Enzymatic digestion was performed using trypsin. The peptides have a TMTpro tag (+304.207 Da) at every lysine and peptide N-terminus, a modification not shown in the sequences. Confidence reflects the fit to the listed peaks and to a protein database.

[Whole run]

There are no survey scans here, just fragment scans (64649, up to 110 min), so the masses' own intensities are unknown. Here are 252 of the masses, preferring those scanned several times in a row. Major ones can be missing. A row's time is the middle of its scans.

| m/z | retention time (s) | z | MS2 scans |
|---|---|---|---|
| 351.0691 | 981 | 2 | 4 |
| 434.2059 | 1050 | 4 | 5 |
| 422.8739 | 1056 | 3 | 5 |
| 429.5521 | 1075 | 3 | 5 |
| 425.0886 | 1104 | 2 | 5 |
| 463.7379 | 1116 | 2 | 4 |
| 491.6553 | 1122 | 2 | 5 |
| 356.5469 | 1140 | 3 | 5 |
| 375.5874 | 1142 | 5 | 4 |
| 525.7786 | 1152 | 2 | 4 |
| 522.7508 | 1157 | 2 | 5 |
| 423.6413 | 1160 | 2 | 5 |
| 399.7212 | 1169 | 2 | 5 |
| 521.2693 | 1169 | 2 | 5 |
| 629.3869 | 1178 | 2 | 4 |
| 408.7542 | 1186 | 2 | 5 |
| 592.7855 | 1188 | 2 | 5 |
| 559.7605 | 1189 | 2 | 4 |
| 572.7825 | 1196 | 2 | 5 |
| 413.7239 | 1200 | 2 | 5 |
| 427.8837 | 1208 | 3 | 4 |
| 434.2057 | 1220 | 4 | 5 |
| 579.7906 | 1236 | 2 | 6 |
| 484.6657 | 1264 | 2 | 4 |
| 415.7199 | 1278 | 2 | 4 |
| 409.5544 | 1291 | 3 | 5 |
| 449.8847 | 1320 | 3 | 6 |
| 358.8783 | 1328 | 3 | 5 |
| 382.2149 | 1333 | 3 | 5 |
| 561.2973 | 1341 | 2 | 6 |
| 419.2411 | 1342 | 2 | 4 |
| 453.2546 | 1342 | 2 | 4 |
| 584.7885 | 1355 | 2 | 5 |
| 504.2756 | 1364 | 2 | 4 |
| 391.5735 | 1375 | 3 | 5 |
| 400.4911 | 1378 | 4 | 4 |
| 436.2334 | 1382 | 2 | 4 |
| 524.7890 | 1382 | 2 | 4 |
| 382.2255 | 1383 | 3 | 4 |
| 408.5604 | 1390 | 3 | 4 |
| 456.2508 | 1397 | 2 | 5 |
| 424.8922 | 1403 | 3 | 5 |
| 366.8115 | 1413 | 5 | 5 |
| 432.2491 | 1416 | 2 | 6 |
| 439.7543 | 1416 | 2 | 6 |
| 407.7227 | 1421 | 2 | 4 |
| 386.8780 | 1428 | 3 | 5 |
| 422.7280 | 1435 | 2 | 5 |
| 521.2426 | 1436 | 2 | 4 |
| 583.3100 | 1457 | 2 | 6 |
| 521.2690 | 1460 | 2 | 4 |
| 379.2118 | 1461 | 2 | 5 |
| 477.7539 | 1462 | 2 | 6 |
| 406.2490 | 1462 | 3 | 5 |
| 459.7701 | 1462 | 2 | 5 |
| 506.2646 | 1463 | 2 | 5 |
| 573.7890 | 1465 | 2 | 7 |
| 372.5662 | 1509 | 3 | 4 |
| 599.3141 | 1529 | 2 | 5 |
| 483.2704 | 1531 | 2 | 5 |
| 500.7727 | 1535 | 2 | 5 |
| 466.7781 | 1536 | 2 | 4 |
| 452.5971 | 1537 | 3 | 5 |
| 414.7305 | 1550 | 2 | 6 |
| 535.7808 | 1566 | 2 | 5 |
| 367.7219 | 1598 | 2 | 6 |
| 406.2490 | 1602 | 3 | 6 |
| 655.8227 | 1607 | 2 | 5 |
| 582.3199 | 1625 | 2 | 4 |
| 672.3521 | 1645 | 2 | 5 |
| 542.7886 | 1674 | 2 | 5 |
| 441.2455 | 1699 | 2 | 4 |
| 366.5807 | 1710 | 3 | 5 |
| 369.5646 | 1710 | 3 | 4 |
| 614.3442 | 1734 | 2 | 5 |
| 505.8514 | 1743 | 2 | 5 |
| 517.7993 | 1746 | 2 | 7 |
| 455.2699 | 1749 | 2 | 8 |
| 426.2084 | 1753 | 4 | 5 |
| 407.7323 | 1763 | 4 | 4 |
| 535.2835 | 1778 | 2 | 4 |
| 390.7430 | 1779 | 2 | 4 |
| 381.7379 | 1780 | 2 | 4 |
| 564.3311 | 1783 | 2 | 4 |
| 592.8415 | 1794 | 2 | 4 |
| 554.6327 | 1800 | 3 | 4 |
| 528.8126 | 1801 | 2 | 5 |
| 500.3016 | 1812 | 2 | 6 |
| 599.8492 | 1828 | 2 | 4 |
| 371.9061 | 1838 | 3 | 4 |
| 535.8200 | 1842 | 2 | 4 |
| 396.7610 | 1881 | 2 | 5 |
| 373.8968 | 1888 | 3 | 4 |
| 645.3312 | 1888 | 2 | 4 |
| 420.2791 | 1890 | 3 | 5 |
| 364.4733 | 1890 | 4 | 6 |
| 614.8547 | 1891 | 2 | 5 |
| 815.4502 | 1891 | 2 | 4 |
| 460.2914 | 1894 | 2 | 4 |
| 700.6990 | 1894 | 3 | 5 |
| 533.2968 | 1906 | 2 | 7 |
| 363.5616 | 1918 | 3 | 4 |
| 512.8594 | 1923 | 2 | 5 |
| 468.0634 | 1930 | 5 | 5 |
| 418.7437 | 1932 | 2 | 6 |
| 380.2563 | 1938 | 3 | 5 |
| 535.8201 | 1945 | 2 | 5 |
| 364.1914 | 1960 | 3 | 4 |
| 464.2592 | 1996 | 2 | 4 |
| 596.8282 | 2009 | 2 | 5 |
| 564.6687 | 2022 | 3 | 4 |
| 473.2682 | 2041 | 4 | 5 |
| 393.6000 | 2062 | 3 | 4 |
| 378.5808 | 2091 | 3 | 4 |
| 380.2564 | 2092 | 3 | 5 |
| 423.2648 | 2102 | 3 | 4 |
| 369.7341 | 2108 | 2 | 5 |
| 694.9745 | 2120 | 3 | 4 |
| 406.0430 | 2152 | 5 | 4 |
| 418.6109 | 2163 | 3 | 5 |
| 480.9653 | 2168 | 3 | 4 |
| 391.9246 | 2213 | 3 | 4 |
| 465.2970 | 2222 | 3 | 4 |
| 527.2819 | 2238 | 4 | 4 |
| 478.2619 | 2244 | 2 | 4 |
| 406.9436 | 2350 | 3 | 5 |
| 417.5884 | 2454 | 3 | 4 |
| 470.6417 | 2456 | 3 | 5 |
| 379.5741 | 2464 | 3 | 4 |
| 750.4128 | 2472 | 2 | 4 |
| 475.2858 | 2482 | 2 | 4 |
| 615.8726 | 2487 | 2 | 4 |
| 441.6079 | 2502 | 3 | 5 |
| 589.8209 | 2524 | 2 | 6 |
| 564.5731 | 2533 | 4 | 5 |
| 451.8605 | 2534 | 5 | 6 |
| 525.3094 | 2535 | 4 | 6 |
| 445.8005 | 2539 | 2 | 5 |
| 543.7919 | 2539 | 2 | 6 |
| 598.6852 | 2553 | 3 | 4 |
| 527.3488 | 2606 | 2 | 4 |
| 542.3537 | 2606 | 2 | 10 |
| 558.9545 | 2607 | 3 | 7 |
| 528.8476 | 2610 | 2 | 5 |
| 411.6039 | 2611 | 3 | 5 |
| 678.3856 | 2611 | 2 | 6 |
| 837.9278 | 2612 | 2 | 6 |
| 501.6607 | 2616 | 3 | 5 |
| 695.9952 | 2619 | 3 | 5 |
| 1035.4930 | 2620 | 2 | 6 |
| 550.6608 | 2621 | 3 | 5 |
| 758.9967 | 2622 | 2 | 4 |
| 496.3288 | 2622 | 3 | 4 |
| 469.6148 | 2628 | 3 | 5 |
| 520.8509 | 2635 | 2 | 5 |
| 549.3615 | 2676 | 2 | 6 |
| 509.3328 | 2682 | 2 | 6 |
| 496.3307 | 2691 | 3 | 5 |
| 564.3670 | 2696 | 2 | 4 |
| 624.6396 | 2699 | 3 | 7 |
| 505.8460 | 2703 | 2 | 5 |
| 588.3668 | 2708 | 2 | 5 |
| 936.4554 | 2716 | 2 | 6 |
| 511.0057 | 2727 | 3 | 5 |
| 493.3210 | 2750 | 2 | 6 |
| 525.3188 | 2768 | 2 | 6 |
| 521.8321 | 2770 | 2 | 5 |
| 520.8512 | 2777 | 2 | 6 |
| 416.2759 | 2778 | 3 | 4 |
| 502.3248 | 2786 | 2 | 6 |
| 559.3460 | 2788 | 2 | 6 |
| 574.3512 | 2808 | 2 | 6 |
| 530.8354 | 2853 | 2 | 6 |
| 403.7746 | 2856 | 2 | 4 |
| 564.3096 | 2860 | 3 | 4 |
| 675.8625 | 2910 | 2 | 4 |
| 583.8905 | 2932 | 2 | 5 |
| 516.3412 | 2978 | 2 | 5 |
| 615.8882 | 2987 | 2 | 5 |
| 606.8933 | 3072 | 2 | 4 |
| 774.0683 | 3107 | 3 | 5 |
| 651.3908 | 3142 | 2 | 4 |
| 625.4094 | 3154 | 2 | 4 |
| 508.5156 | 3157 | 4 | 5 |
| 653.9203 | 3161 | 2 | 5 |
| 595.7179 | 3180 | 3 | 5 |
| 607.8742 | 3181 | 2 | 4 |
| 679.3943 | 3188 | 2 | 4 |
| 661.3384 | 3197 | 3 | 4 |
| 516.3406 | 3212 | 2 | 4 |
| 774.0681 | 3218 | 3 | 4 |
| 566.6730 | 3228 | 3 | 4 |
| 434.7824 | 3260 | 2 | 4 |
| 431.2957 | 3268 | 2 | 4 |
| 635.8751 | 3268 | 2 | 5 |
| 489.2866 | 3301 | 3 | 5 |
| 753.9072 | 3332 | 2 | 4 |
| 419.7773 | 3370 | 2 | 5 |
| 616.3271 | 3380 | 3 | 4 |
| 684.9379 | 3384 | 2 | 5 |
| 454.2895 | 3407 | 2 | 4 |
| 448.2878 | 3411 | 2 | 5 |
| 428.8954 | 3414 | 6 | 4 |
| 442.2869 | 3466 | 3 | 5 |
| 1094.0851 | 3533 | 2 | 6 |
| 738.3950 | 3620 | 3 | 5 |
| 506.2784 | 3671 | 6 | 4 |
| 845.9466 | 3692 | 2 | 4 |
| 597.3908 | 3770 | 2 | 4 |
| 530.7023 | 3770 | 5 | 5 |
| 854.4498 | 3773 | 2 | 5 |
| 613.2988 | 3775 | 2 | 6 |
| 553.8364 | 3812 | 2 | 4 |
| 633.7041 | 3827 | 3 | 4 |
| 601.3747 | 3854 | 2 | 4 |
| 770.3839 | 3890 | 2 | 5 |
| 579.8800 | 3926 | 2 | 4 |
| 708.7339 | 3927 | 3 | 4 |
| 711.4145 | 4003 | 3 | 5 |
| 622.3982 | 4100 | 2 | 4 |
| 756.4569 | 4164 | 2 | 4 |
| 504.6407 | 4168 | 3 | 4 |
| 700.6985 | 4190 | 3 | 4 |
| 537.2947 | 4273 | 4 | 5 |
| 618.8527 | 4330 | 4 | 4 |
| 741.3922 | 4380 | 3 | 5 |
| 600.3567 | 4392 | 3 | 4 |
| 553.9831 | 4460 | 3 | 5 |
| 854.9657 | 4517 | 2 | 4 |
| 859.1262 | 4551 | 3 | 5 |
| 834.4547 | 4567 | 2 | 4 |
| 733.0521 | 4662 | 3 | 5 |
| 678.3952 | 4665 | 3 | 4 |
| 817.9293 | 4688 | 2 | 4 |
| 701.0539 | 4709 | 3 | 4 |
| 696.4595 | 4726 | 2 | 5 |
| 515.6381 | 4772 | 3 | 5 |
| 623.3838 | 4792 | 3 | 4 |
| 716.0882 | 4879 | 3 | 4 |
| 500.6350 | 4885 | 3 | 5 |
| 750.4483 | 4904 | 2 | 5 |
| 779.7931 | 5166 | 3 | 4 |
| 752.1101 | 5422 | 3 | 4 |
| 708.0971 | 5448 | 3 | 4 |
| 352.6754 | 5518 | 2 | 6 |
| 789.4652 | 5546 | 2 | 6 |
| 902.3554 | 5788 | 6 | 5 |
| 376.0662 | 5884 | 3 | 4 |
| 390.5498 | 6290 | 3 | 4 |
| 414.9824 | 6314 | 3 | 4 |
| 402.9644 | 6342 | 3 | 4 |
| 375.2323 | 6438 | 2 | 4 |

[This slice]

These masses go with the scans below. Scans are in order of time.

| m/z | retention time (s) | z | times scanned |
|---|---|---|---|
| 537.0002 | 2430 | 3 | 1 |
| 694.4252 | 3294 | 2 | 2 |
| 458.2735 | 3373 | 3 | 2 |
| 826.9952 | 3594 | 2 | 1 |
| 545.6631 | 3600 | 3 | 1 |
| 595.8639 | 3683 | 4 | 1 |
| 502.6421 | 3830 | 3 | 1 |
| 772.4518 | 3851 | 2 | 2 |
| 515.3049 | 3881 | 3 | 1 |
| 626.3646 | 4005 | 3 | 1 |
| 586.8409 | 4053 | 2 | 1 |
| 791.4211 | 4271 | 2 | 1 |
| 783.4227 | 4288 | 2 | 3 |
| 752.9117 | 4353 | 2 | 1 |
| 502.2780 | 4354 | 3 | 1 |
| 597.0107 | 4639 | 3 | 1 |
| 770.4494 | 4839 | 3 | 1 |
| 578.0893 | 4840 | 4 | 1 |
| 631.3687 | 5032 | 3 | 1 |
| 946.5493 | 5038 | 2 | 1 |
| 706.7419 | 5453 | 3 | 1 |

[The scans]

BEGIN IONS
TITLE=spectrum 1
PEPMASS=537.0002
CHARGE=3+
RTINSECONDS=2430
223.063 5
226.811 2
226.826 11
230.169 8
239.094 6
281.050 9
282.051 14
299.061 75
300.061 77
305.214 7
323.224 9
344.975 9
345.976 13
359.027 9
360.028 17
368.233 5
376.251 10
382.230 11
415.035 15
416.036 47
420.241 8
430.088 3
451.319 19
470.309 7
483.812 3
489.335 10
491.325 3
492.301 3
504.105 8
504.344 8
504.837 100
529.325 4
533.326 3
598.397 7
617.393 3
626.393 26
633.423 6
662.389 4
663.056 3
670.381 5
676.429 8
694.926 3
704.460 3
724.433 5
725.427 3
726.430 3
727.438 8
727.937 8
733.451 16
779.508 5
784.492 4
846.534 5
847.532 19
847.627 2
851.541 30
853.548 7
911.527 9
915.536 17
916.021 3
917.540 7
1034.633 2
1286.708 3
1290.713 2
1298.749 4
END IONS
Marked peaks:
- 305.214: intact tag
- 376.251: b1
- 382.230: b4^2
- 451.319: y1
- 489.335: b2
- 492.301: y6^2
- 598.397: a3
- 626.393: b3
- 676.429: y3
- 733.451: y4
- 846.534: y5
Proposed sequence: ALHHLGPQK - 0.99

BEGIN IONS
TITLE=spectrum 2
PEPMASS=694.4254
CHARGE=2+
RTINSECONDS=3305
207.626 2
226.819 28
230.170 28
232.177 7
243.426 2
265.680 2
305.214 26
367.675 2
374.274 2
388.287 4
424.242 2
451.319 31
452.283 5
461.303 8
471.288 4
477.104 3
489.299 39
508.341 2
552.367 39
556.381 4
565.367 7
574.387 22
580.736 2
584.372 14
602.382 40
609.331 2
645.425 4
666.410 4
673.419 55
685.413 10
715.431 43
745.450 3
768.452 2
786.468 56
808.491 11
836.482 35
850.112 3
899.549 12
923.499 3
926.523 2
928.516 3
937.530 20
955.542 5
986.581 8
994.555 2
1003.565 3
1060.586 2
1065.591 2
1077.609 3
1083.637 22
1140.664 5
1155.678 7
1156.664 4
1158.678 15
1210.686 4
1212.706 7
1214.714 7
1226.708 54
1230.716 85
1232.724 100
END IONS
Marked peaks:
- 305.214: intact tag
- 374.274: a1
- 451.319: y1
- 461.303: a2
- 471.288: b2-H2O
- 489.299: b2
- 552.367: y2
- 574.387: a3
- 584.372: b3-H2O
- 602.382: b3
- 645.425: a4
- 673.419: b4
- 685.413: precursor-H2O^2
- 715.431: y3
- 768.452: y4-H2O
- 786.468: y4
- 808.491: a5
- 836.482: b5
- 899.549: y5
- 937.530: b6
- 986.581: y6
Proposed sequence: PSIAYTK - 0.99

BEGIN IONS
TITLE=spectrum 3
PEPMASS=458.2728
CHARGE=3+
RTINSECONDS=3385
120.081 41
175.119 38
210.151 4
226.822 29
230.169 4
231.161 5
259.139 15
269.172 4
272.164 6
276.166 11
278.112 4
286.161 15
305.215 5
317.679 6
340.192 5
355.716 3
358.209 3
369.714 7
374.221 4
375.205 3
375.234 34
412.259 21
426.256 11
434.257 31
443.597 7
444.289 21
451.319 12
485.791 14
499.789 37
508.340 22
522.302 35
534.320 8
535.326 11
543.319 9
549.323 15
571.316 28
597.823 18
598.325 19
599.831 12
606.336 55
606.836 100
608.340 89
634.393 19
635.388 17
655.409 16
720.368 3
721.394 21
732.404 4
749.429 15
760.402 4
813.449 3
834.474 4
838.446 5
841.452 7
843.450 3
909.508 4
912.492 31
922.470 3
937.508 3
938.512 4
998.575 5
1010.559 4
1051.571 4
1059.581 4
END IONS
Marked peaks:
- 120.081: immonium F
- 175.119: y1
- 231.161: b1^2
- 259.139: y2-NH3
- 276.166: y2
- 305.215: intact tag
- 358.209: y3-NH3
- 369.714: b3^2
- 375.234: y3
- 426.256: b4^2
- 499.789: b5^2
- 522.302: y4
- 549.323: b6^2
- 635.388: y5
- 721.394: b3-NH3
- 732.404: y6-NH3
- 749.429: y6
- 834.474: b4-NH3
- 912.492: y7
- 998.575: b5
Proposed sequence: RYNLFVTR - 0.99

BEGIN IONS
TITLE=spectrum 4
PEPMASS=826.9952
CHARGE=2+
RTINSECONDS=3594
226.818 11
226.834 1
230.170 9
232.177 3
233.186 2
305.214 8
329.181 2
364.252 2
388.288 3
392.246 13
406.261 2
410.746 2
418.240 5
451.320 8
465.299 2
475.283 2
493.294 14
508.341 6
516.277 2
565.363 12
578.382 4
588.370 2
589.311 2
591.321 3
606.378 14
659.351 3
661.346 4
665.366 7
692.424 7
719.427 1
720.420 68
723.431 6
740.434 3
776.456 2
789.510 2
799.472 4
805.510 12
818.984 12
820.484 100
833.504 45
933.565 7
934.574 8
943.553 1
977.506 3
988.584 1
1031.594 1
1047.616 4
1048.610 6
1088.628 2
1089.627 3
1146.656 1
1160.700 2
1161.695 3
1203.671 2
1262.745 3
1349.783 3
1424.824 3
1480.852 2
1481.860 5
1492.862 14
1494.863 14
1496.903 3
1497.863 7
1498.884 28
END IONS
Marked peaks:
- 305.214: intact tag
- 329.181: TLN internal
- 364.252: a1
- 392.246: b1
- 410.746: y6^2
- 451.320: y1
- 465.299: a2
- 475.283: b2-H2O
- 493.294: b2
- 508.341: y2
- 565.363: y3
- 578.382: a3
- 588.370: b3-H2O
- 606.378: b3
- 692.424: a4
- 720.420: b4
- 723.431: y5
- 805.510: a5
- 820.484: y6
- 833.504: b5
- 933.565: y7
- 934.574: y7 M+1
- 1047.616: y8
- 1088.628: b8
- 1089.627: b8 M+1
- 1160.700: y9
Proposed sequence: STLNIPGTGGK - 0.99

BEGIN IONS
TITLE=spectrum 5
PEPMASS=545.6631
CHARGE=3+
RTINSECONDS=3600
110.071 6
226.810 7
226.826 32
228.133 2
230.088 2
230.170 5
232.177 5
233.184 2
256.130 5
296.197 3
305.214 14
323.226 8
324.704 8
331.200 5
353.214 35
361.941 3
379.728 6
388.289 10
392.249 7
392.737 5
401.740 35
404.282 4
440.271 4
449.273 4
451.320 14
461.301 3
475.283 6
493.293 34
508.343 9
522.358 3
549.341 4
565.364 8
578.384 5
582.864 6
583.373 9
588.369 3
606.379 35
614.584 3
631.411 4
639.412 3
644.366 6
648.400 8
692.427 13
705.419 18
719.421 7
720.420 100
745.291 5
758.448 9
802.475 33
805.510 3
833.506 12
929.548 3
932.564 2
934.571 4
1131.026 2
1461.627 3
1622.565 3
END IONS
Against scan 4, this peptide measures about 18.01 Da lighter. The peaks in common include that scan's b1, b2, b3, b4, b5, y1, y2 and y3. Moved by the same mass, divided by the ion's charge: that scan's y5 to 705.419, y6 to 802.475, y6^2 to 401.740.
Marked peaks:
- 228.133: LN internal
- 305.214: intact tag
- 324.704: y4^2
- 353.214: y5^2
- 392.249: b1
- 392.737: y6-H2O^2
- 401.740: y6^2
- 449.273: y7-H2O^2
- 451.320: y1
- 475.283: b2-H2O
- 493.293: b2
- 508.343: y2
- 565.364: y3
- 578.384: a3
- 588.369: b3-H2O
- 606.379: b3
- 648.400: y4
- 692.427: a4
- 705.419: y5
- 720.420: b4
- 802.475: y6
- 805.510: a5
- 833.506: b5
Proposed sequence: STLNIPGT[Dehydrated]GGK - 0.90

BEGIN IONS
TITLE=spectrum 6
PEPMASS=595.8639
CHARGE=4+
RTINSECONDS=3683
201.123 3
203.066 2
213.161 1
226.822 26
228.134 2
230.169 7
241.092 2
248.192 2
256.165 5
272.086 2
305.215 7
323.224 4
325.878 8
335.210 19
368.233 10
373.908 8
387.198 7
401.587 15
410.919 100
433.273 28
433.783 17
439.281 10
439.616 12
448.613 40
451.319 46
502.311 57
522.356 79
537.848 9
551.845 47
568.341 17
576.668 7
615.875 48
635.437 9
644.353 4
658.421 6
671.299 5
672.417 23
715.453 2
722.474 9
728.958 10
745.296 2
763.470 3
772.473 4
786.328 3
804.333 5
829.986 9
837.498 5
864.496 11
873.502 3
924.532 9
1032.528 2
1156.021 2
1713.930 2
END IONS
Marked peaks:
- 201.123: LS internal
- 203.066: SD internal
- 228.134: VQ internal
- 305.215: intact tag
- 335.210: b3^3
- 368.233: b4^3
- 410.919: b5^3
- 433.783: b2^2
- 448.613: b6^3
- 451.319: y1
- 502.311: b3^2
- 522.356: y2
- 551.845: b4^2
- 615.875: b5^2
- 635.437: y3
- 672.417: b6^2
- 722.474: y4
- 728.958: b7^2
- 763.470: b8-H2O^2
- 772.473: b8^2
- 829.986: b9^2
- 837.498: y5
- 864.496: b10-H2O^2
- 873.502: b10^2
- 924.532: y6
Proposed sequence: KEHVQLLSDSLAK - 0.99

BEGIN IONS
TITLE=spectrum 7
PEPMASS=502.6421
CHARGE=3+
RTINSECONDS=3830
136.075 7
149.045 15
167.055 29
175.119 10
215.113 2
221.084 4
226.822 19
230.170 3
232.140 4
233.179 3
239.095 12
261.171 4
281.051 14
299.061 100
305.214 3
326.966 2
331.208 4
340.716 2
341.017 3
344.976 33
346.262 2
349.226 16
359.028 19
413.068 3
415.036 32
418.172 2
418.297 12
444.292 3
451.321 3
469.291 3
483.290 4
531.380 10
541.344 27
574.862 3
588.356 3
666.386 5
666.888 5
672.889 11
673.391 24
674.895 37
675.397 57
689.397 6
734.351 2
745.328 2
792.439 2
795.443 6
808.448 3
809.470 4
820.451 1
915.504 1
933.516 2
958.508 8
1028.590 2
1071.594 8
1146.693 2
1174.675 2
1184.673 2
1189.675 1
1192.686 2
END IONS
Marked peaks:
- 136.075: immonium Y
- 175.119: y1
- 215.113: y2-NH3
- 232.140: y2
- 305.214: intact tag
- 331.208: y3
- 340.716: y6-NH3^2
- 349.226: y6^2
- 418.297: b1
- 444.292: y4
- 483.290: b5^2
- 531.380: b2
- 541.344: y5
- 588.356: b7^2
- 795.443: y7-NH3
- 809.470: b4
- 958.508: y8-NH3
- 1071.594: y9-NH3
Proposed sequence: LLYDRPLVGR - 0.99

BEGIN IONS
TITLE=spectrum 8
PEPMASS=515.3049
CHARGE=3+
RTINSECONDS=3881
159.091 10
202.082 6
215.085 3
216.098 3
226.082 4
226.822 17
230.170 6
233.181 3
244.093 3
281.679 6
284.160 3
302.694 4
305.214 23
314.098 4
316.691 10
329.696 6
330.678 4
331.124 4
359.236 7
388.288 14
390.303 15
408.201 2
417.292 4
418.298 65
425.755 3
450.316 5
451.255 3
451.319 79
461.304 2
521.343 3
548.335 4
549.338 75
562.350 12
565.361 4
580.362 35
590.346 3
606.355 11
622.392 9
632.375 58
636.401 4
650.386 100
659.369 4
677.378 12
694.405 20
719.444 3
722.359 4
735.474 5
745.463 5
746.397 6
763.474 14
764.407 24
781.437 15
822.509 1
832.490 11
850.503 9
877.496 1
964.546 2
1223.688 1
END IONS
Marked peaks:
- 202.082: SN internal
- 216.098: NE-CO internal
- 226.082: NE-H2O internal
- 244.093: NE internal
- 281.679: y2-H2O^2
- 305.214: intact tag
- 331.124: SNE internal
- 390.303: a1
- 418.298: b1
- 451.319: y1
- 521.343: a2
- 549.338: b2
- 562.350: y2-H2O
- 580.362: y2
- 622.392: a3
- 632.375: b3-H2O
- 650.386: b3
- 677.378: y3-NH3
- 694.405: y3
- 735.474: a4
- 745.463: b4-H2O
- 763.474: b4
- 764.407: y4-NH3
- 781.437: y4
- 822.509: a5
- 832.490: b5-H2O
- 850.503: b5
- 877.496: y5-NH3
- 964.546: b6
Proposed sequence: IMTLSNEK - 0.99

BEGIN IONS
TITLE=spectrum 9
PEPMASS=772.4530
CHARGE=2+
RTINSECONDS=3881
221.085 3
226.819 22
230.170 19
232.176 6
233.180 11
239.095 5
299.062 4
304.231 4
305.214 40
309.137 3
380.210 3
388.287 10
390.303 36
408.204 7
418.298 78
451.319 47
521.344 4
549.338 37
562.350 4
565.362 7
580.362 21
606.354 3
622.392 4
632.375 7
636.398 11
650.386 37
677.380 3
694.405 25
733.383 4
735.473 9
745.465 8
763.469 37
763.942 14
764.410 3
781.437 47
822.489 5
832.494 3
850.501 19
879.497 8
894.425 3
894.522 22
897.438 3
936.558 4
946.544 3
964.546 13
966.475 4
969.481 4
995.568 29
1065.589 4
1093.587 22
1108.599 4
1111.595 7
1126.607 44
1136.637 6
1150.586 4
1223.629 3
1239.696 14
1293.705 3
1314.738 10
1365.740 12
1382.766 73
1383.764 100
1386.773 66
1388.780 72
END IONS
The same neutral mass as scan 8, at another charge and at about the same time. The peaks in common include that scan's b3, b4, b5, b6, y1, y2, y3 and y4.
Marked peaks:
- 305.214: intact tag
- 390.303: a1
- 418.298: b1
- 451.319: y1
- 521.344: a2
- 549.338: b2
- 562.350: y2-H2O
- 580.362: y2
- 622.392: a3
- 632.375: b3-H2O
- 650.386: b3
- 677.380: y3-NH3
- 694.405: y3
- 735.473: a4
- 745.465: b4-H2O
- 763.469: b4
- 763.942: precursor-NH3^2
- 764.410: y4-NH3
- 781.437: y4
- 832.494: b5-H2O
- 850.501: b5
- 894.522: y5
- 964.546: b6
- 995.568: y6
- 1065.589: a7
- 1093.587: b7
- 1108.599: y7-H2O
- 1126.607: y7
Proposed sequence: IMTLSNEK - 0.99

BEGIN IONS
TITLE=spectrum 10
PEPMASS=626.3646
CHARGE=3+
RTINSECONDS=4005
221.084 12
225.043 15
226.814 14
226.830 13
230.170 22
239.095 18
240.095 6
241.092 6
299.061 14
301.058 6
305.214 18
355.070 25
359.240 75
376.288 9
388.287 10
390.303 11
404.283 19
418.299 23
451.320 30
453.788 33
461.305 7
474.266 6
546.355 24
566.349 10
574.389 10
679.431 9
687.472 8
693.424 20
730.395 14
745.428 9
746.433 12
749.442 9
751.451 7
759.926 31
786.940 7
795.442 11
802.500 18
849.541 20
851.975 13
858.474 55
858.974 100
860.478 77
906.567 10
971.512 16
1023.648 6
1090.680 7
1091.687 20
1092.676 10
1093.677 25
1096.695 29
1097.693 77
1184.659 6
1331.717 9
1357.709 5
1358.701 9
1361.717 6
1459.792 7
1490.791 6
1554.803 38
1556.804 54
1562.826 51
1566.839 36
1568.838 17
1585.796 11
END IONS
Marked peaks:
- 305.214: intact tag
- 359.240: y3
- 390.303: a1
- 418.299: b1
- 453.788: y5^2
- 474.266: y4
- 546.355: b2
- 693.424: b3
- 730.395: y9^2
- 759.926: b7^2
- 795.442: b8^2
- 906.567: y5
- 971.512: b5
- 1184.659: y7
- 1331.717: y8
- 1459.792: y9
Proposed sequence: LQFYDKDALR - 0.99

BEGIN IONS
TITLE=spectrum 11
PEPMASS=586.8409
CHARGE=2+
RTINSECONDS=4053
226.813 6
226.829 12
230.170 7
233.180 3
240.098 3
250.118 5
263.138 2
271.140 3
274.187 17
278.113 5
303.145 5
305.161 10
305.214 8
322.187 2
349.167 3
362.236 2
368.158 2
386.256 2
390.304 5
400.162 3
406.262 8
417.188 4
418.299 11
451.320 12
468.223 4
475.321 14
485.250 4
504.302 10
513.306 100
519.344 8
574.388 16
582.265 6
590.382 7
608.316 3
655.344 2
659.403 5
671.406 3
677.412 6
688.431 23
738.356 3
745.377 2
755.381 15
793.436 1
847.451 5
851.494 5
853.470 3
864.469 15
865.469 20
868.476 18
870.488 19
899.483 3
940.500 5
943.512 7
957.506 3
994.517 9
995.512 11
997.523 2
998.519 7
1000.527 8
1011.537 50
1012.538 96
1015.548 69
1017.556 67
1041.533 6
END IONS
Marked peaks:
- 305.161: y2-NH3
- 305.214: intact tag
- 322.187: y2
- 390.304: a1
- 418.299: b1
- 468.223: y3-NH3
- 475.321: b2
- 485.250: y3
- 504.302: b6^2
- 574.388: b3
- 582.265: y4-NH3
- 671.406: b4-NH3
- 688.431: b4
- 738.356: y6-NH3
- 755.381: y6
- 851.494: b5
Proposed sequence: IGVNYRF - 0.90 or LGVNYRF - 0.05

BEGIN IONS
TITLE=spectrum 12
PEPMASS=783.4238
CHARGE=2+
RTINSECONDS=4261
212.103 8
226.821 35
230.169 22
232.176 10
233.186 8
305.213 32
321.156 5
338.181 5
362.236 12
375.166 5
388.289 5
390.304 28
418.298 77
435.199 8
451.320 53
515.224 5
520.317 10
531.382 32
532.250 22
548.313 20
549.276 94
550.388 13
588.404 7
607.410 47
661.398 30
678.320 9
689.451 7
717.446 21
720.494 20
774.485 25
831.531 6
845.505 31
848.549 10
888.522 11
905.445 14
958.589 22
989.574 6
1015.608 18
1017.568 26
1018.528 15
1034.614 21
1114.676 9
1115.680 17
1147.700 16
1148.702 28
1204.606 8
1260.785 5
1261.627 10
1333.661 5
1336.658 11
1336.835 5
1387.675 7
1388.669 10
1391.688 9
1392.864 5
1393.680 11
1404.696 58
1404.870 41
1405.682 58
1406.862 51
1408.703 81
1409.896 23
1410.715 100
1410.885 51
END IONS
Marked peaks:
- 305.213: intact tag
- 321.156: y2-NH3
- 338.181: y2
- 362.236: b1
- 375.166: PNY internal
- 435.199: y3-NH3
- 520.317: a2
- 532.250: y4-NH3
- 548.313: b2
- 549.276: y4
- 661.398: b3
- 678.320: y5
- 774.485: b4
- 888.522: b5
- 905.445: y7
- 989.574: a6
- 1017.568: b6
- 1018.528: y8
- 1204.606: y9
Proposed sequence: GWLLNEPNYR - 0.99
Apparently also in the isolation window: IIGEQLGVK (2+), giving y1 451.320, b2 531.382, y2 550.388, b3 588.404, y3 607.410, b4 717.446, y4 720.494, b5 845.505, y5 848.549, b6 958.589, b7 1015.608, y7 1034.614, b8 1114.676, y8 1147.700

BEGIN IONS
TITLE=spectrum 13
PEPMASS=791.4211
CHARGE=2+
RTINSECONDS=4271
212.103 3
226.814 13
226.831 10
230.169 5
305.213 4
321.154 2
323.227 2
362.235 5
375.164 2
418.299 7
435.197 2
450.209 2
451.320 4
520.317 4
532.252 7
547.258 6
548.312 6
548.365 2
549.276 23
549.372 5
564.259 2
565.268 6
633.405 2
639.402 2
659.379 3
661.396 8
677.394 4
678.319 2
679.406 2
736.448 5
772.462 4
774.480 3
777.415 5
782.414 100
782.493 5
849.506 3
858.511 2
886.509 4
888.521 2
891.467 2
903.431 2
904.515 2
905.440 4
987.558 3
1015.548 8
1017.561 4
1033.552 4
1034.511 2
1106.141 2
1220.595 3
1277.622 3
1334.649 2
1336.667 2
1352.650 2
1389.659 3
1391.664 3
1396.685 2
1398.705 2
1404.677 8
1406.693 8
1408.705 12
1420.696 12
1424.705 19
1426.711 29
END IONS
Marked peaks: no assignments
Proposed sequence: not identified

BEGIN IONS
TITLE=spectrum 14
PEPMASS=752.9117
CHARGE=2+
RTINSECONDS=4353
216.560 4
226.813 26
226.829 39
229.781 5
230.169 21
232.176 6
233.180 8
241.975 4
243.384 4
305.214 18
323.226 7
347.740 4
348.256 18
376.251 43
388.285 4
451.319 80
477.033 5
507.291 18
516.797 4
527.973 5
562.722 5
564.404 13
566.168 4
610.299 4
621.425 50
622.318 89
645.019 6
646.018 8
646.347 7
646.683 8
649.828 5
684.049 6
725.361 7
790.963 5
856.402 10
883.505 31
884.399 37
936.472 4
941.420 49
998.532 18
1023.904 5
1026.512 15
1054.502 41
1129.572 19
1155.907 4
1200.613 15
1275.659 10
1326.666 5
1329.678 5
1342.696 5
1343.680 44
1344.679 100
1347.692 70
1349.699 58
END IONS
Marked peaks:
- 305.214: intact tag
- 348.256: a1
- 376.251: b1
- 451.319: y1
- 507.291: b2
- 564.404: y2
- 621.425: y3
- 622.318: b3
- 856.402: a5
- 883.505: y5
- 884.399: b5
- 941.420: b6
- 998.532: y6
- 1026.512: a7
- 1054.502: b7
- 1129.572: y7
Proposed sequence: AMDMMGIK - 0.99

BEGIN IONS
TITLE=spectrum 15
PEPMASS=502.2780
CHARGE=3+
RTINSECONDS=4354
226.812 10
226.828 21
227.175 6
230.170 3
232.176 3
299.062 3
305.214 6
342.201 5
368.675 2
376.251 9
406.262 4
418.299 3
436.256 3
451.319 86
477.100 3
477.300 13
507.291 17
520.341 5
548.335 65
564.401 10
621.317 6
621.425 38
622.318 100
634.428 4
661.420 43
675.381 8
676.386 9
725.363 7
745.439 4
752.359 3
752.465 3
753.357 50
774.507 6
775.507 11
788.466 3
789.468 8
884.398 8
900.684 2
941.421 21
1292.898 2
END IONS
The same neutral mass as scan 14, in a different charge state and at about the same time. Shared peaks include scan 14's b1, b2, b3, b5, b6, y1, y2 and y3.
Marked peaks:
- 305.214: intact tag
- 376.251: b1
- 451.319: y1
- 507.291: b2
- 564.401: y2
- 621.425: y3
- 622.318: b3
- 725.363: a4
- 752.465: y4
- 753.357: b4
- 884.398: b5
- 941.421: b6
Proposed sequence: AMDMMGIK - 0.99

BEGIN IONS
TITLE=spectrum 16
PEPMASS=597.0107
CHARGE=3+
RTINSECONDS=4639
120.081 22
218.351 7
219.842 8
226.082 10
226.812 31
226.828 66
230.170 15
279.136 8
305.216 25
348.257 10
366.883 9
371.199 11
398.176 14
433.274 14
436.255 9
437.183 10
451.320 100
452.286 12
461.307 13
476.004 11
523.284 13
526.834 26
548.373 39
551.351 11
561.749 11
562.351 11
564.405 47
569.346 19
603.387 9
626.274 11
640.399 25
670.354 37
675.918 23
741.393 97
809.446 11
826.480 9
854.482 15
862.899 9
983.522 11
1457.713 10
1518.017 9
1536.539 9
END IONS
Marked peaks:
- 120.081: immonium F
- 305.216: intact tag
- 436.255: b1
- 451.320: y1
- 523.284: b2
- 564.405: y2
- 670.354: b3
- 741.393: b4
- 826.480: a5
- 854.482: b5
- 983.522: b6
Proposed sequence: MSFALENQLK - 0.99

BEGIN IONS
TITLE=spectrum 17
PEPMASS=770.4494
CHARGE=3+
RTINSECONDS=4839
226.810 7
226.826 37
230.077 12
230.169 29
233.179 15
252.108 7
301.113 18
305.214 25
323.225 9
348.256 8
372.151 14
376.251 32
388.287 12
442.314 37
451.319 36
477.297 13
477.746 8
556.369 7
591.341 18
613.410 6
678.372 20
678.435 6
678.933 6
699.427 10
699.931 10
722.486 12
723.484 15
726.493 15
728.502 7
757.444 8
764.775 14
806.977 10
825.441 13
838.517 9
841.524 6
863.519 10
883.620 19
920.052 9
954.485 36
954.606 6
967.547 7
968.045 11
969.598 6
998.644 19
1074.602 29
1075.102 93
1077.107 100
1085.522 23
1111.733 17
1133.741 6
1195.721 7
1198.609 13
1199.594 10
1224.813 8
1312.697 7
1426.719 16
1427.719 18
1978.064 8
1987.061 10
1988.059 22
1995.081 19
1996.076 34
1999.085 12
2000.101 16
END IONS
Marked peaks:
- 305.214: intact tag
- 348.256: a1
- 376.251: b1
- 442.314: y2^2
- 451.319: y1
- 477.297: b2
- 556.369: y4^2
- 591.341: b3
- 678.372: b4
- 678.435: y6^2
- 678.933: y6^2 M+1
- 764.775: precursor-NH3^3
- 825.441: b5
- 883.620: y2
- 954.485: b6
- 967.547: y11^2
- 968.045: y11^2 M+1
- 998.644: y3
- 1085.522: b7
- 1111.733: y4
- 1198.609: b8
- 1224.813: y5
- 1426.719: b10
- 1427.719: b10 M+1
Proposed sequence: ATNSFEMLLDKK - 0.60 or ATNSFEMILDKK - 0.35

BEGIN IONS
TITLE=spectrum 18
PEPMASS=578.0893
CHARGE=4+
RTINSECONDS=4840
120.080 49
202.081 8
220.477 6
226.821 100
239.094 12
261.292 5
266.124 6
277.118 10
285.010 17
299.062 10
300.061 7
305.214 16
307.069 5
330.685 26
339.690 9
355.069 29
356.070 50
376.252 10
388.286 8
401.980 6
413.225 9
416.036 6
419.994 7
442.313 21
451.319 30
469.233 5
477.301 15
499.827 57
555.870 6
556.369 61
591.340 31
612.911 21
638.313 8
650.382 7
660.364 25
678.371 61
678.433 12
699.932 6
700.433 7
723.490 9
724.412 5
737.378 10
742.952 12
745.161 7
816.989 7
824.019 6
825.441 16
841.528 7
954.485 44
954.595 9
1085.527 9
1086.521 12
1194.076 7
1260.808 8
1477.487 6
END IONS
Marked peaks:
- 120.080: immonium F
- 202.081: NS internal
- 277.118: FE internal
- 305.214: intact tag
- 376.252: b1
- 442.313: y2^2
- 451.319: y1
- 477.301: b2
- 499.827: y3^2
- 556.369: y4^2
- 591.340: b3
- 612.911: y5^2
- 650.382: a4
- 660.364: b4-H2O
- 678.371: b4
- 678.433: y6^2
- 742.952: y7^2
- 825.441: b5
- 954.485: b6
- 1085.527: b7
Proposed sequence: ATNSFEMLLDKK - 0.60 or ATNSFEMILDKK - 0.35

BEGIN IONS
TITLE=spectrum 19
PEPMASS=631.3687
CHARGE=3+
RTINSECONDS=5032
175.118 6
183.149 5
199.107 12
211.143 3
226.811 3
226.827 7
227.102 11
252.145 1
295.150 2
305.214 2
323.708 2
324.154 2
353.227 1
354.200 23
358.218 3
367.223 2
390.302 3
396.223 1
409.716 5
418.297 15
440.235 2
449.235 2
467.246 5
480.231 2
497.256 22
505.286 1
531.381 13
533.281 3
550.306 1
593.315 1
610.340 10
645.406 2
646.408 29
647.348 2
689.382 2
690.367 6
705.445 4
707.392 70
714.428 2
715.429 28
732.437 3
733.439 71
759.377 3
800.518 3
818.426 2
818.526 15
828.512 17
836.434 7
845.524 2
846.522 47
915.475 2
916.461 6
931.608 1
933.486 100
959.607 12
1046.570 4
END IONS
Marked peaks:
- 175.118: y1
- 183.149: IP-CO internal
- 199.107: PE-CO internal
- 211.143: IP internal
- 227.102: PE internal
- 295.150: y2-NH3
- 305.214: intact tag
- 324.154: PEP internal
- 354.200: y7^2
- 390.302: a1
- 396.223: PLGGA internal
- 409.716: y8-H2O^2
- 418.297: b1
- 440.235: y4
- 467.246: y9^2
- 480.231: y5-NH3
- 497.256: y5
- 531.381: b2
- 533.281: PLGGAH internal
- 593.315: y6-NH3
- 610.340: y6
- 646.408: b3
- 690.367: y7-NH3
- 705.445: a4
- 707.392: y7
- 715.429: b4-H2O
- 733.439: b4
- 818.426: y8-H2O
- 818.526: a5
- 828.512: b5-H2O
- 836.434: y8
- 846.522: b5
- 915.475: y9-H2O
- 916.461: y9-NH3
- 931.608: a6
- 933.486: y9
- 959.607: b6
- 1046.570: y10
Proposed sequence: LIDSIIPEPLGGAHR - 0.99

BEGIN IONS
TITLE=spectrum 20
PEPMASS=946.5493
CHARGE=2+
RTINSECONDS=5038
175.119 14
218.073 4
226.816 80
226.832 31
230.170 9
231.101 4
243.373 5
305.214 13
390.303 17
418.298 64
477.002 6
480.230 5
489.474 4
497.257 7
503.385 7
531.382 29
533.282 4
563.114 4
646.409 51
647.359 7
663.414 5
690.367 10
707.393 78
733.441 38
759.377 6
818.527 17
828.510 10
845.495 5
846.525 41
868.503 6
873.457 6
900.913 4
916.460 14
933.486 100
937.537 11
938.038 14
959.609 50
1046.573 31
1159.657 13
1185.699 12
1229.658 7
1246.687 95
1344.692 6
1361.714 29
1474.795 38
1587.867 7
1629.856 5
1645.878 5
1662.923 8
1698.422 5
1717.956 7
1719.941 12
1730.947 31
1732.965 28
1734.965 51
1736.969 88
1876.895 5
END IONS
Same neutral mass as scan 19, in a different charge state and at about the same time. Recurring here: that scan's b4, b5, b6, y1, y5, y7, y9 and y10.
Marked peaks:
- 175.119: y1
- 305.214: intact tag
- 390.303: a1
- 418.298: b1
- 480.230: y5-NH3
- 497.257: y5
- 503.385: a2
- 531.382: b2
- 533.282: PLGGAH internal
- 646.409: b3
- 690.367: y7-NH3
- 707.393: y7
- 733.441: b4
- 818.527: a5
- 828.510: b5-H2O
- 846.525: b5
- 916.460: y9-NH3
- 933.486: y9
- 937.537: precursor-H2O^2
- 938.038: precursor-NH3^2
- 959.609: b6
- 1046.573: y10
- 1159.657: y11
- 1185.699: b8
- 1229.658: y12-NH3
- 1246.687: y12
- 1344.692: y13-NH3
- 1361.714: y13
- 1474.795: y14
Proposed sequence: LIDSIIPEPLGGAHR - 0.99

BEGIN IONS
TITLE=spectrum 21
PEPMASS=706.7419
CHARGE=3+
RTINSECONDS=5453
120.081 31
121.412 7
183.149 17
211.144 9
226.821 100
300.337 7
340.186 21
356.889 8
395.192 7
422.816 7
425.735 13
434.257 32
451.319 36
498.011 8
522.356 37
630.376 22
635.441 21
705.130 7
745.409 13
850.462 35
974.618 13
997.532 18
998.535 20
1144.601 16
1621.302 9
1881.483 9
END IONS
Marked peaks:
- 120.081: immonium F
- 183.149: PL-CO internal
- 211.144: PL internal
- 340.186: PLE internal
- 434.257: b1
- 451.319: y1
- 522.356: y2
- 630.376: b3
- 635.441: y3
- 850.462: b5
- 974.618: y6
- 997.532: b6
- 998.535: b6 M+1
- 1144.601: b7
Proposed sequence: EPVYGFFPLEIAK - 0.99

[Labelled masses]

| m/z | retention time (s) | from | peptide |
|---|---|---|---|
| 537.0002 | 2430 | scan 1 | ALHHLGPQK |
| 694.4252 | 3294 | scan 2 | PSIAYTK |
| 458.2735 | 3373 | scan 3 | RYNLFVTR |
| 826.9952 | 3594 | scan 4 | STLNIPGTGGK |
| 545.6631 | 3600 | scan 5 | STLNIPGT[Dehydrated]GGK |
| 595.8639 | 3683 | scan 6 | KEHVQLLSDSLAK |
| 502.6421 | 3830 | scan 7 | LLYDRPLVGR |
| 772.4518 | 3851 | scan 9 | IMTLSNEK |
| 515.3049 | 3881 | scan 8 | IMTLSNEK |
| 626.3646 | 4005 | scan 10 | LQFYDKDALR |
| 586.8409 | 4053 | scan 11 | IGVNYRF |
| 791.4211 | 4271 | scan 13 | unlabelled |
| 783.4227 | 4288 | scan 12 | GWLLNEPNYR |
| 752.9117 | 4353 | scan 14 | AMDMMGIK |
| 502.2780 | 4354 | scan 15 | AMDMMGIK |
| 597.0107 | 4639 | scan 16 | MSFALENQLK |
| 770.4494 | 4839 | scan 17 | ATNSFEMLLDKK (I or L uncertain) |
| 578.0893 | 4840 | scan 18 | ATNSFEMLLDKK (I or L uncertain) |
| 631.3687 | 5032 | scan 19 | LIDSIIPEPLGGAHR |
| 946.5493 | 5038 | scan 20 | LIDSIIPEPLGGAHR |
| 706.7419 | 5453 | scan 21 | EPVYGFFPLEIAK |